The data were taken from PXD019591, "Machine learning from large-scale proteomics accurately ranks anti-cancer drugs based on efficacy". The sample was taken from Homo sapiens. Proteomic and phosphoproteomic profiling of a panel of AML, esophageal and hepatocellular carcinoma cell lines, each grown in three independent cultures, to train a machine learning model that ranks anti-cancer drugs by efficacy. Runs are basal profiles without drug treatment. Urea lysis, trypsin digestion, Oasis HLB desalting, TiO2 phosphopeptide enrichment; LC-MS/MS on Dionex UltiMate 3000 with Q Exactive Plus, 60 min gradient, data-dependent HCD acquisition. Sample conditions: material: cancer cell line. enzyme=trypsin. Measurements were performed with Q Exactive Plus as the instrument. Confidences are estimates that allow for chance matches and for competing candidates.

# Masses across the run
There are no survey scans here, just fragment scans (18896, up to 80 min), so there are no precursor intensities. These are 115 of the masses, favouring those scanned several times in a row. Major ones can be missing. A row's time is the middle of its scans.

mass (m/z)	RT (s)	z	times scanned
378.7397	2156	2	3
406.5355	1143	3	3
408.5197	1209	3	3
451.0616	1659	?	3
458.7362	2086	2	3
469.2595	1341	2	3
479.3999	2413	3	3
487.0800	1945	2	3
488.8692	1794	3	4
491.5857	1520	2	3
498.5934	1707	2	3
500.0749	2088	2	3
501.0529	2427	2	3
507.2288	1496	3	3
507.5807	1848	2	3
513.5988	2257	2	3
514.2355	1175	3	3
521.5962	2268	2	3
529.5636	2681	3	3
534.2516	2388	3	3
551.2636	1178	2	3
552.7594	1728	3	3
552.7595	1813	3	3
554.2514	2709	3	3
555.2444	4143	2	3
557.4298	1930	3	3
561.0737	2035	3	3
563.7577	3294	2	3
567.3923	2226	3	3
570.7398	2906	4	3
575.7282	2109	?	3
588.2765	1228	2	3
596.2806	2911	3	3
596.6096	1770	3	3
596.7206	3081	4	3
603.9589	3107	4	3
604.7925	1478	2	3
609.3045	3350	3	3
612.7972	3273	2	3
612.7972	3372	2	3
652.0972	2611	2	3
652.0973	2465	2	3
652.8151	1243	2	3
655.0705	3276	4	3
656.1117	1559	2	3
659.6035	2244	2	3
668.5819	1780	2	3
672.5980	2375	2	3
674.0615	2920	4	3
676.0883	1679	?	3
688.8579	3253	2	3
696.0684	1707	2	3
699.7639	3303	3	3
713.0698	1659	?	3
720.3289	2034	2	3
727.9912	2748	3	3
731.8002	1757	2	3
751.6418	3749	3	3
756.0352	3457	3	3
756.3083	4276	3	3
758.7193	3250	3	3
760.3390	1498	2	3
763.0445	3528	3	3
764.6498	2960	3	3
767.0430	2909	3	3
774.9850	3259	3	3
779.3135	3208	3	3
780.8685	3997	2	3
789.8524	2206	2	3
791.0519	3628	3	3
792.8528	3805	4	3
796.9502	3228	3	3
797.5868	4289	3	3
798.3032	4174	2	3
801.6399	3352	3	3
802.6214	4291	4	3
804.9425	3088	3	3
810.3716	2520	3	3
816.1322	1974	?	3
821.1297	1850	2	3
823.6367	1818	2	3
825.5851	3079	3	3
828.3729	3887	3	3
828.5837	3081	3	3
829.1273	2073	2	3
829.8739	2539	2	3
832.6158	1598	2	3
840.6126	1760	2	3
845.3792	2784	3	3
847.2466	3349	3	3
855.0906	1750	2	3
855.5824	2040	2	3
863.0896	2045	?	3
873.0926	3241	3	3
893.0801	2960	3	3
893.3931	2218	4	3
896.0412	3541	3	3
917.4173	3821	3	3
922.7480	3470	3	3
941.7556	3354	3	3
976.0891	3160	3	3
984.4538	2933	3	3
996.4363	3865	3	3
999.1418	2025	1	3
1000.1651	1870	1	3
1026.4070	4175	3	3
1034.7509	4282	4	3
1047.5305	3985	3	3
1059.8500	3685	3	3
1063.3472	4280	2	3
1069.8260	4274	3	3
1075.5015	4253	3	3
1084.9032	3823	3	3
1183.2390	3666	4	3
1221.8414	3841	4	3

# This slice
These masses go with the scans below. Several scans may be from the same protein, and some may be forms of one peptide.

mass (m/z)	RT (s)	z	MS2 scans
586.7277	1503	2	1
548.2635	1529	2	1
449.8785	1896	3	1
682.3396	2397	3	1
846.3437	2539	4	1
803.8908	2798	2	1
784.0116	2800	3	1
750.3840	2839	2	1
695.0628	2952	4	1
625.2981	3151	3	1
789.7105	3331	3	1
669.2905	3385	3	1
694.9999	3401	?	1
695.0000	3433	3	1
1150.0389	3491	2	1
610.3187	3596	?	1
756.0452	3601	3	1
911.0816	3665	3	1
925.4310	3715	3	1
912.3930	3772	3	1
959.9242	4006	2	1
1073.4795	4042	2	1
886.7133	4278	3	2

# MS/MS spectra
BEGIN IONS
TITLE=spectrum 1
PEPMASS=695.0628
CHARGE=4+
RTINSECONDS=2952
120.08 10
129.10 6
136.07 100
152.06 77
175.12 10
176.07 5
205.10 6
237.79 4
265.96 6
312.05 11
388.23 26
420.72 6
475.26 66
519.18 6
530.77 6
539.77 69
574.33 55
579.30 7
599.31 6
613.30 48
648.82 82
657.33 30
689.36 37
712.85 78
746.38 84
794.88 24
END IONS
Fragment assignments:
746.38	y8
475.26	y5
574.33	y6
689.36	y7
388.23	y4
120.08	imm F
175.12	y1
579.30	b5
530.77	b10-H3PO4++
ID: N(+0.98)GLHRPVS(+79.97)TDFAQYNSYGDVSGGVR 0.90
From: Actin-binding LIM protein 1 (ABLIM1, O14639)

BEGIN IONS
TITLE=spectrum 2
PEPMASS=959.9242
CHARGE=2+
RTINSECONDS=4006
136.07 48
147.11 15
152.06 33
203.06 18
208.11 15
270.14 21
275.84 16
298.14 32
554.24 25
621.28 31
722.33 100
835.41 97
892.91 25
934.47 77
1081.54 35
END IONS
Fragment assignments:
722.33	y5
835.41	y6
934.47	y7
1081.54	y8
298.14	b3-H2O
621.28	y4
203.06	b2
147.11	y1
ID: DSLSS(+79.97)PGNFVLTC(+57.02)QWK 0.75; alternatively DSLS(+79.97)SPGNFVLTC(+57.02)QWK 0.10
The fragments leave the site open.
From: Breast cancer anti-estrogen resistance protein 3 (BCAR3, O75815)

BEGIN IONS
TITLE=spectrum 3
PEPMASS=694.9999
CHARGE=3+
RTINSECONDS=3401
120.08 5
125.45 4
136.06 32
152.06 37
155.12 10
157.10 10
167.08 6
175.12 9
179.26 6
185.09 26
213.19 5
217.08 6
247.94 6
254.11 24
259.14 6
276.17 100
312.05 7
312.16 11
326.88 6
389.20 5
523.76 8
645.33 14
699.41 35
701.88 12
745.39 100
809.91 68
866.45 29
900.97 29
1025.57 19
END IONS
Fragment assignments:
276.17	y2
745.39	y14++
809.91	y15++
900.97	y17-H3PO4++
866.45	y16++
185.09	b2
254.11	b3-H3PO4
645.33	y12++
701.88	y13++
157.10	a2
175.12	y1
523.76	y10++
217.08	internal-ES
167.08	b2-H2O
259.14	y2-NH3
120.08	imm F
ID: SPS(+79.97)LESLSRPPSLGFGDTR 0.95
From: Cytospin-B (SPECC1, Q5M775)

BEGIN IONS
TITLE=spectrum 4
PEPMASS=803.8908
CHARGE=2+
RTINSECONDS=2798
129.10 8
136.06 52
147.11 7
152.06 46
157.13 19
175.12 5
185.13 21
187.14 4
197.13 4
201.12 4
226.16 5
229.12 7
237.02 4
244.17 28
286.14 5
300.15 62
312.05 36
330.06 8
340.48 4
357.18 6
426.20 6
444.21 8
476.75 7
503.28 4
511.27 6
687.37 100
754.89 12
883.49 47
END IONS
Fragment assignments:
687.37	y7
300.15	b3
883.49	y9
244.17	y2
185.13	b2
157.13	a2
754.89	precursor-H3PO4++
129.10	y1-H2O
444.21	internal-PSSTA
476.75	y10-H3PO4++
229.12	internal-LD
147.11	y1
357.18	internal-STAP
286.14	internal-DLG
226.16	y2-H2O
503.28	y5
201.12	internal-LD-CO
197.13	internal-PV
ID: ALDLGSS(+79.97)PVPSSTAPK 0.80; alternatively ALDLGS(+79.97)SPVPSSTAPK 0.10
The fragments leave the site open.
From: Rabenosyn-5 (RBSN, Q9H1K0)

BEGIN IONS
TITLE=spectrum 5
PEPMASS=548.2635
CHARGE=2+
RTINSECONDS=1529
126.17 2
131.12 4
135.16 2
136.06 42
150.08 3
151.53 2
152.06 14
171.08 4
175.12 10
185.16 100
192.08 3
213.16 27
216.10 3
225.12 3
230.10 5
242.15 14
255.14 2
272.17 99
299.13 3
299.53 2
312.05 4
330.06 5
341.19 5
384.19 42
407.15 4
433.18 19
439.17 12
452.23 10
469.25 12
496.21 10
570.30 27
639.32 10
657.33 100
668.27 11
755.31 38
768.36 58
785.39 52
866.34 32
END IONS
Fragment assignments:
185.16	a2
657.33	y6-H3PO4
272.17	y2
785.39	y7-H3PO4
755.31	y6
866.34	y7-NH3
213.16	b2
570.30	y5-H3PO4
433.18	y7-H2O++
242.15	internal-LQ
469.25	y4-H3PO4
439.17	y3
668.27	y5
175.12	y1
341.19	y3-H3PO4
216.10	internal-QS
255.14	y2-NH3
ID: VLQSTQS(+79.97)PR 0.99
From: PALM2-AKAP2 fusion protein (PALM2AKAP2, Q9Y2D5)

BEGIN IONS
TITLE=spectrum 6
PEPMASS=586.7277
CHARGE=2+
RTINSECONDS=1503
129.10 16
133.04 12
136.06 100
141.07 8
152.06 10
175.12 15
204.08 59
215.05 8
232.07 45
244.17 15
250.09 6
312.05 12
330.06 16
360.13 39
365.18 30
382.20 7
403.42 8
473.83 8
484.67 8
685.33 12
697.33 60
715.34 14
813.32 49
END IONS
Fragment assignments:
204.08	a2
813.32	y7
232.07	b2
360.13	b3
129.10	y1-H2O
244.17	y2
715.34	y7-H3PO4
133.04	a1
ID: C(+57.02)AQPMSSS(+79.97)PK 0.40; alternatively C(+57.02)AQPMS(+79.97)SSPK 0.15; alternatively C(+57.02)AQPMSS(+79.97)SPK 0.15
The fragments leave the site open.
From: Actin-binding LIM protein 1 (ABLIM1, O14639), if the peptide is right

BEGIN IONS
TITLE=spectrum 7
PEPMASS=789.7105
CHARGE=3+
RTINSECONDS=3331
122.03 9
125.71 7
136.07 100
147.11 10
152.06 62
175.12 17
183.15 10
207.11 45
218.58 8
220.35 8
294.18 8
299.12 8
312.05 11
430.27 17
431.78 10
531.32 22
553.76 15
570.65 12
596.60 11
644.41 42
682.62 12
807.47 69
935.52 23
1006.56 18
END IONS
Fragment assignments:
807.47	y7
207.11	a2
644.41	y6
935.52	y8
531.32	y5
1006.56	y9
430.27	y4
175.12	y1
ID: YAGALRAS(+79.97)GEM(+15.99)ASAQYITAALR 0.60; alternatively YAGALRASGEM(+15.99)AS(+79.97)AQYITAALR 0.30
The fragments leave the site open.
From: Ubiquitin carboxyl-terminal hydrolase 14 (USP14, P54578)

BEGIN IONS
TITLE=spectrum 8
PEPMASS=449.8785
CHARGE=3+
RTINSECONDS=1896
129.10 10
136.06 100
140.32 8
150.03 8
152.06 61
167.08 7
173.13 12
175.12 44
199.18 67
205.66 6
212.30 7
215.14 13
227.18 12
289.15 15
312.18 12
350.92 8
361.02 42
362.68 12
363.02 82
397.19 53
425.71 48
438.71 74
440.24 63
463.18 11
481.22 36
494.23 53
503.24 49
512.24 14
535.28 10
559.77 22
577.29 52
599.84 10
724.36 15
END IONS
Fragment assignments:
199.18	a2
440.24	y3
397.19	y6-H3PO4++
577.29	y4
175.12	y1
724.36	y5
289.15	y4++
512.24	y8-H3PO4++
227.18	b2
312.18	y2
362.68	y5++
ID: ILETS(+79.97)FHQHR 0.95; alternatively ILET(+79.97)SFHQHR 0.05
The fragments leave the site open.
From: Cytospin-B (SPECC1, Q5M775)

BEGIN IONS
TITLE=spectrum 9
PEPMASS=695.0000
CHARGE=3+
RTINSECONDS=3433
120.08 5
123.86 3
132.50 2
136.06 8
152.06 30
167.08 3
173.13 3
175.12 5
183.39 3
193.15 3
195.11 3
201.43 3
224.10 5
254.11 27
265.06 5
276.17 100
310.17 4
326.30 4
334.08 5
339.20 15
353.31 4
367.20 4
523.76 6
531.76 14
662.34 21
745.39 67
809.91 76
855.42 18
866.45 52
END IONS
The same precursor as scan 3. A modification may sit on another residue here, which would move the fragments between the two sites. The peaks in common include that scan's y1, y2, y14++, y15++ and y16++.
Fragment assignments:
276.17	y2
809.91	y15++
745.39	y14++
866.45	y16++
254.11	b3-H3PO4
662.34	precursor-H3PO4+++
855.42	b17-H3PO4++
175.12	y1
120.08	imm F
265.06	b2
334.08	b3-H2O
367.20	b4-H3PO4
167.08	b2-H3PO4
195.11	internal-PP
ID: S(+79.97)PSLESLSRPPSLGFGDTR 0.90
From: Cytospin-B (SPECC1, Q5M775)

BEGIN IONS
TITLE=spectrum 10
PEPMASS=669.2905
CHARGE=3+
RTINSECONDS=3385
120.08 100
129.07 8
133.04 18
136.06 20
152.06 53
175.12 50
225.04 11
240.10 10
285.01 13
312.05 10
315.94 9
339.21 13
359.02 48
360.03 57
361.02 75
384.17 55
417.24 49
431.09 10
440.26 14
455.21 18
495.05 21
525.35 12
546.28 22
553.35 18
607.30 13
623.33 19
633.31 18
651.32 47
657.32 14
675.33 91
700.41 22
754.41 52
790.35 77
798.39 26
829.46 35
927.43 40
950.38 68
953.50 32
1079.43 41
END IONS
Fragment assignments:
120.08	imm F
675.33	y5
790.35	y6
950.38	y7
175.12	y1
417.24	y3
651.32	b5
1079.43	y8
927.43	b7
829.46	b7-H3PO4
798.39	b6
700.41	b6-H3PO4
546.28	y4
623.33	a5
133.04	imm C(cam)
553.35	b5-H3PO4
633.31	b5-H2O
657.32	y5-H2O
440.26	b4-H3PO4
339.21	b3-H3PO4
ID: RLS(+79.97)TIFEEC(+57.02)DEELER 0.90; alternatively RLST(+79.97)IFEEC(+57.02)DEELER 0.10
The fragments leave the site open.
From: Sickle tail protein homolog (KIAA1217, Q5T5P2)

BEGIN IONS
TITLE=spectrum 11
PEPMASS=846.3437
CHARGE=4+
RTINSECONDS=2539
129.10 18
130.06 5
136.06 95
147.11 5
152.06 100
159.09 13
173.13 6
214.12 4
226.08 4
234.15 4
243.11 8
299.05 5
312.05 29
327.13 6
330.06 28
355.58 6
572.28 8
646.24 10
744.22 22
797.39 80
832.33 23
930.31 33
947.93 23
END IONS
Fragment assignments: no ion series assigned
ID: not identified

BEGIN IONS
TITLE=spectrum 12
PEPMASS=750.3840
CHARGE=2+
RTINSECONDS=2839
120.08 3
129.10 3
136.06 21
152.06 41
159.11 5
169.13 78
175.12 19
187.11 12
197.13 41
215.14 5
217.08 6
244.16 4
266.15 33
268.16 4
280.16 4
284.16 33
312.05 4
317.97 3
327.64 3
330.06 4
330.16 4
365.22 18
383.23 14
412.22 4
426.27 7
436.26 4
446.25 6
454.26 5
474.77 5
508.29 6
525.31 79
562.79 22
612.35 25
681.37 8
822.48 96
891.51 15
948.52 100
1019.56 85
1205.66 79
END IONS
Fragment assignments:
948.52	y10-H3PO4
822.48	y8
1019.56	y11-H3PO4
525.31	y5
1205.66	y13-H3PO4
169.13	a2
197.13	b2
266.15	b3-H2O
284.16	b3
175.12	y1
365.22	b4-H2O
891.51	y9-H3PO4
383.23	b4
187.11	internal-VS
426.27	a5
508.29	y5-NH3
446.25	y9-H3PO4++
474.77	y10-H3PO4++
159.11	internal-VS-CO
454.26	b5
ID: PVSVAGS(+79.97)PLSPGPVR 0.99
From: Insulin receptor substrate 2 (IRS2, Q9Y4H2)

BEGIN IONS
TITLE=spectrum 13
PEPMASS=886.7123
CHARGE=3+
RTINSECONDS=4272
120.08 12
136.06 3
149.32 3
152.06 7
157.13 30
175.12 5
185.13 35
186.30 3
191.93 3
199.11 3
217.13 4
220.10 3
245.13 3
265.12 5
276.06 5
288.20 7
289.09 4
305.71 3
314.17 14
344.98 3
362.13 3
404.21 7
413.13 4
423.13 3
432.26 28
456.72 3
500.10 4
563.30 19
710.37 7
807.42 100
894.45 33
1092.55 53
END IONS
Fragment assignments:
807.42	y7
1092.55	y10
185.13	b2
894.45	y8
157.13	a2
432.26	y4
563.30	y5
314.17	b3
120.08	imm F
404.21	y7++
710.37	y6
288.20	y2
175.12	y1
276.06	internal-DC(+57.02)
217.13	internal-PF-CO
289.09	internal-C(+57.02)Q
245.13	internal-PF
423.13	internal-FDC(+57.02)
199.11	internal-PT
ID: ALEY(+79.97)SNGIFDC(+57.02)QSPTSPFMGSLR isolated at M+1 0.90
From: Liprin-beta-1 (PPFIBP1, Q86W92)

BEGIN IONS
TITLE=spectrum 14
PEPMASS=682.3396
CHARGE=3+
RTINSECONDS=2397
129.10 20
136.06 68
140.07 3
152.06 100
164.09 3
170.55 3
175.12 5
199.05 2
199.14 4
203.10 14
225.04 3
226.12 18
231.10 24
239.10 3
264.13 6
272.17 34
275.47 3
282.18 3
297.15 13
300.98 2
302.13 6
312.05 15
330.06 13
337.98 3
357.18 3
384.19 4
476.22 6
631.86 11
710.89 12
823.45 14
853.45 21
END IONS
Fragment assignments:
272.17	y2
231.10	b2
853.45	y8-H3PO4
203.10	a2
823.45	y16-H3PO4++
297.15	internal-APQ
710.89	y14-H3PO4++
631.86	y12-H3PO4++
476.22	y8++
302.13	b3
175.12	y1
384.19	internal-PQAS
282.18	internal-PLA
ID: TEAPQASPLAKPLQSSS(+79.97)PR 0.65; alternatively TEAPQASPLAKPLQS(+79.97)SSPR 0.15; alternatively TEAPQASPLAKPLQSS(+79.97)SPR 0.10
The fragments leave the site open.
From: MICAL-like protein 2 (MICALL2, Q8IY33)

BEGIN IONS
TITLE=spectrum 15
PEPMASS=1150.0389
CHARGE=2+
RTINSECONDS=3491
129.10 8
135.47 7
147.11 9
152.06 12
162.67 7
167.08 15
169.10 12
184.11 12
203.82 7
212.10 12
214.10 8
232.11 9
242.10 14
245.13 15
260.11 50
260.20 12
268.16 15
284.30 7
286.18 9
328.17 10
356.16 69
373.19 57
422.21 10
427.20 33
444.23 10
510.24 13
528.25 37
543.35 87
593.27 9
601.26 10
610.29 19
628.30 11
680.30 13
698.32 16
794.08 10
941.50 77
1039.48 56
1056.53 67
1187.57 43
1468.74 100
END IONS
Fragment assignments:
1468.74	y15-H3PO4
543.35	y5
941.50	y10-H3PO4
356.16	b3-NH3
1056.53	y11-H3PO4
373.19	b3
1039.48	y10
260.11	b2
1187.57	y12-H3PO4
528.25	b5-NH3
427.20	b4-NH3
268.16	internal-LAT-H2O
245.13	internal-ML
242.10	b2-H2O
169.10	internal-PA
260.20	y2
628.30	b6-H2O
444.23	b4
232.11	a2
286.18	internal-LAT
147.11	y1
129.10	y1-H2O
ID: QMLATTSPALMN(+0.98)GS(+79.97)GQSPSVLK 0.85
From: Dedicator of cytokinesis protein 9 (DOCK9, Q9BZ29)

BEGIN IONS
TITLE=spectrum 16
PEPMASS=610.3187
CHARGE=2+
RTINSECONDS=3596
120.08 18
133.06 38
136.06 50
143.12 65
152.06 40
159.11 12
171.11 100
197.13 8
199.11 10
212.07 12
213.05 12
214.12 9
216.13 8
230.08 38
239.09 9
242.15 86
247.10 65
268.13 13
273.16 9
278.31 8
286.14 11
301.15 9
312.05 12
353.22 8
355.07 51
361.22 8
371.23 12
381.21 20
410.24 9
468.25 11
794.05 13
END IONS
Fragment assignments: no ion series assigned
ID: no peptide assigned

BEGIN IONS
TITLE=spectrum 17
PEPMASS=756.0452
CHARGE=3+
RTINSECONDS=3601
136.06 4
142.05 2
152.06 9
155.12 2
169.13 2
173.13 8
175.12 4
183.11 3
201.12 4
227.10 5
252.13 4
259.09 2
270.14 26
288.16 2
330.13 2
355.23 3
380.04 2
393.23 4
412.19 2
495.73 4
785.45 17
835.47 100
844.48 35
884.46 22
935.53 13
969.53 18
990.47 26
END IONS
Fragment assignments:
270.14	b3-H2O
884.46	y16-H3PO4++
969.53	y9
785.45	y7
173.13	a2
175.12	y1
201.12	b2
393.23	y7++
183.11	b2-H2O
288.16	b3
ID: ISSLPVS(+79.97)RPIS(+79.97)PSPSAILER 0.45; alternatively ISS(+79.97)LPVSRPIS(+79.97)PSPSAILER 0.30; alternatively ISSLPVSRPIS(+79.97)PS(+79.97)PSAILER 0.05
The fragments leave the site open.
From: Sickle tail protein homolog (KIAA1217, Q5T5P2), if the peptide is right

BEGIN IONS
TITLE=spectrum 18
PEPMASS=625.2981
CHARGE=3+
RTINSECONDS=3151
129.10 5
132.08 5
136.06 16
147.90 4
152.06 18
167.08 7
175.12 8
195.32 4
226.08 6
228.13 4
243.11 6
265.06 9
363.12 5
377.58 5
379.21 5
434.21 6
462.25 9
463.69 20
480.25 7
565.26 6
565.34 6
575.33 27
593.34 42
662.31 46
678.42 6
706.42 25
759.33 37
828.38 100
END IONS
Fragment assignments:
828.38	y7-H3PO4
662.31	y5
593.34	b6
575.33	b6-H2O
706.42	b7
463.69	y7++
265.06	internal-PS(+79.97)
462.25	b5-H2O
175.12	y1
480.25	b5
678.42	a7
243.11	internal-NQ
565.34	a6
434.21	y3
565.26	y4
379.21	b4
228.13	internal-LN
ID: HGLATLLNQPS(+79.97)PMMQR 0.99
From: Afadin (AFDN, P55196)

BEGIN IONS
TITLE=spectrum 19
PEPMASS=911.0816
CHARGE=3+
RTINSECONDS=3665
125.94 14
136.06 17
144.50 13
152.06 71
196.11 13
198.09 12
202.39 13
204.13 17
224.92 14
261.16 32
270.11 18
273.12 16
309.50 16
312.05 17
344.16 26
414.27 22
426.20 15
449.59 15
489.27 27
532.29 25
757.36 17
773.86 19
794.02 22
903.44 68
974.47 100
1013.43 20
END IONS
Fragment assignments:
974.47	y9
903.44	y8
261.16	y2
489.27	y4
344.16	b4
270.11	internal-PDG
273.12	b3
ID: TGNAYLTAELST(+79.97)PDGSVADGEILDNK 0.30; alternatively TGNAYLTAELS(+79.97)TPDGSVADGEILDNK 0.10; alternatively TGNAYLTAELSTPDGS(+79.97)VADGEILDNK 0.05; alternatively TGNAYLT(+79.97)AELSTPDGSVADGEILDNK 0.05
The fragments leave the site open.
From: Tripartite motif-containing protein 2 (TRIM2, Q9C040), if the peptide is right

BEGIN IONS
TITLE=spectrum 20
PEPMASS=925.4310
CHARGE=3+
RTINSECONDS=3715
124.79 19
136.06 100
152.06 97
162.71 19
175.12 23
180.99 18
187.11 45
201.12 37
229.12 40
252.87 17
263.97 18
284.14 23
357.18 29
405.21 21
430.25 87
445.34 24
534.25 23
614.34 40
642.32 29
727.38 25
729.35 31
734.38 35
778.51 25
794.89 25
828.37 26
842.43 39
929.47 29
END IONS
Fragment assignments:
430.25	y3
187.11	internal-VS
229.12	b2
842.43	y7
201.12	a2
734.38	b6
729.35	y6
929.47	y8
357.18	b3
642.32	y5
828.37	b14-H2O++
284.14	internal-PW
405.21	internal-LQY
ID: DLQYITVSKEELS(+79.97)SGDSLSPDPWK 0.40; alternatively DLQYITVSKEELSS(+79.97)GDSLSPDPWK 0.30; alternatively DLQYITVS(+79.97)KEELSSGDSLSPDPWK 0.05; alternatively DLQYIT(+79.97)VSKEELSSGDSLSPDPWK 0.05
The fragments leave the site open.
From: Afadin (AFDN, P55196)

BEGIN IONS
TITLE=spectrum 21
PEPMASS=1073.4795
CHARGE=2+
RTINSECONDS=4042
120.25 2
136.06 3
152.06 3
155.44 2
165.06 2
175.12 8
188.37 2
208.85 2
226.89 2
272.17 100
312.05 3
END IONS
Fragment assignments:
272.17	y2
175.12	y1
ID: TPSSGMSSTMKESAFQSEPR isolated at M+1 0.35
From: E3 ubiquitin-protein ligase UBR4 (UBR4, Q5T4S7), if the peptide is right

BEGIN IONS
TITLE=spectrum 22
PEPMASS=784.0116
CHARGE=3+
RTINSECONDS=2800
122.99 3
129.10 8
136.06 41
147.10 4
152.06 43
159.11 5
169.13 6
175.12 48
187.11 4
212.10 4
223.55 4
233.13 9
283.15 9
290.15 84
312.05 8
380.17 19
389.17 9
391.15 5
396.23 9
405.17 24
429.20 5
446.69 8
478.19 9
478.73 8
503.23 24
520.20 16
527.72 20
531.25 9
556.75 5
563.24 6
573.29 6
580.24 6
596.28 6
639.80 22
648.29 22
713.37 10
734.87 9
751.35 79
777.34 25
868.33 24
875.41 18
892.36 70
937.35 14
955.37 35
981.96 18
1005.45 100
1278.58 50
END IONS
Fragment assignments:
1005.45	y8
290.15	y2
751.35	precursor-H3PO4+++
892.36	y7
1278.58	y11
175.12	y1
955.37	b9-H2O
777.34	y6
405.17	y3
503.23	y8++
868.33	b8-H2O
639.80	y11++
648.29	y5
527.72	b10-H2O++
380.17	y6-H2O++
981.96	b19-H3PO4++
875.41	b9-H3PO4
520.20	y4
283.15	b3-H3PO4
396.23	b4-H3PO4
478.19	b9-H2O++
389.17	y6++
531.25	b11-H3PO4++
446.69	y7++
596.28	y10++
580.24	b11++
159.11	internal-SV-CO
391.15	b7-H2O++
187.11	internal-SV
ID: RGS(+79.97)ISSMSSVSSVLDEKDDDR 0.80; alternatively RGSIS(+79.97)SMSSVSSVLDEKDDDR 0.10; alternatively RGSISS(+79.97)MSSVSSVLDEKDDDR 0.05
The fragments leave the site open.
From: Rabenosyn-5 (RBSN, Q9H1K0)

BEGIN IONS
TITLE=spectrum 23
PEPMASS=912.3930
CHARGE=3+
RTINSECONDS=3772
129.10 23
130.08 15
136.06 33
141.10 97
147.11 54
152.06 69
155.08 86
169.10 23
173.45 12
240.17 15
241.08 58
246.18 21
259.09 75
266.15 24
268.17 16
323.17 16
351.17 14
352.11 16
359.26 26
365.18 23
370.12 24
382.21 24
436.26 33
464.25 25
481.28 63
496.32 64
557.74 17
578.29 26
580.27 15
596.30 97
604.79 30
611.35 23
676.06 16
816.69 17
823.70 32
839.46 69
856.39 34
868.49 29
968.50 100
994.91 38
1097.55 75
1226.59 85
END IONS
Fragment assignments:
968.50	y8
596.30	internal-PGLNVD
155.08	internal-PG
1226.59	y10
259.09	internal-EE
1097.55	y9
839.46	y7
496.32	y4
481.28	internal-PGLNV
241.08	internal-EE-H2O
147.11	y1
994.91	y16++
436.26	b5-H3PO4
823.70	y21+++
604.79	y10-H2O++
359.26	y3
382.21	internal-PGLN
266.15	b3-H3PO4
129.10	y1-H2O
169.10	b2-H3PO4
611.35	y5
246.18	y2
323.17	b4-H3PO4
268.17	internal-PGL
130.08	y1-NH3
ID: S(+79.97)VPGLNVDMEEEEEEEDIDHLVK 0.99
From: Synaptotagmin-like protein 4 (SYTL4, Q96C24)

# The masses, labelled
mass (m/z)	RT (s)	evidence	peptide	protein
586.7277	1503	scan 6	C(+57.02)AQPMSSS(+79.97)PK (only a guess)	ABLIM1, if the peptide is right
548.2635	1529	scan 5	VLQSTQS(+79.97)PR	PALM2AKAP2
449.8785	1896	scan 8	ILETS(+79.97)FHQHR (site uncertain)	SPECC1
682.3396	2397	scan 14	TEAPQASPLAKPLQSSS(+79.97)PR (site uncertain)	MICALL2
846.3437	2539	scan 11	unknown	-
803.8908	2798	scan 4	ALDLGSS(+79.97)PVPSSTAPK (site uncertain)	RBSN
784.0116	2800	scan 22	RGS(+79.97)ISSMSSVSSVLDEKDDDR (site uncertain)	RBSN
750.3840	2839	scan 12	PVSVAGS(+79.97)PLSPGPVR	IRS2
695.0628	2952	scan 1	N(+0.98)GLHRPVS(+79.97)TDFAQYNSYGDVSGGVR	ABLIM1
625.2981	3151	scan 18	HGLATLLNQPS(+79.97)PMMQR	AFDN
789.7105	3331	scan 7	YAGALRAS(+79.97)GEM(+15.99)ASAQYITAALR (site uncertain)	USP14
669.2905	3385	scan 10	RLS(+79.97)TIFEEC(+57.02)DEELER (site uncertain)	KIAA1217
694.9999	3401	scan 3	SPS(+79.97)LESLSRPPSLGFGDTR	SPECC1
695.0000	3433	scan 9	S(+79.97)PSLESLSRPPSLGFGDTR	SPECC1
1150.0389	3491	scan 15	QMLATTSPALMN(+0.98)GS(+79.97)GQSPSVLK	DOCK9
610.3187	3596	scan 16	unknown	-
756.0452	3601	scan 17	ISSLPVS(+79.97)RPIS(+79.97)PSPSAILER (only a guess)	KIAA1217, if the peptide is right
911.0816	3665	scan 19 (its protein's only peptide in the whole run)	TGNAYLTAELST(+79.97)PDGSVADGEILDNK (only a guess)	TRIM2, if the peptide is right (rests on one peptide)
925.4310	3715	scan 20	DLQYITVSKEELS(+79.97)SGDSLSPDPWK (site uncertain)	AFDN
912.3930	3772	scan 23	S(+79.97)VPGLNVDMEEEEEEEDIDHLVK	SYTL4
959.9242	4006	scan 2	DSLSS(+79.97)PGNFVLTC(+57.02)QWK (site uncertain)	BCAR3
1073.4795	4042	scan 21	TPSSGMSSTMKESAFQSEPR isolated at M+1 (only a guess)	UBR4, if the peptide is right
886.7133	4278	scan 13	ALEY(+79.97)SNGIFDC(+57.02)QSPTSPFMGSLR isolated at M+1	PPFIBP1

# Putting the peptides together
- Scans 3, 8 and 9: 2 peptides of Cytospin-B (SPECC1, Q5M775). These scans cover residues 421-430 and 912-930 of its 1068 residues.
- Scans 4 and 22: 2 peptides of Rabenosyn-5 (RBSN, Q9H1K0). These scans cover residues 228-248 and 572-587 of its 784 residues.
- Scans 18 and 20: 2 peptides of Afadin (AFDN, P55196). These scans cover residues 1097-1112 and 1494-1517 of its 1824 residues.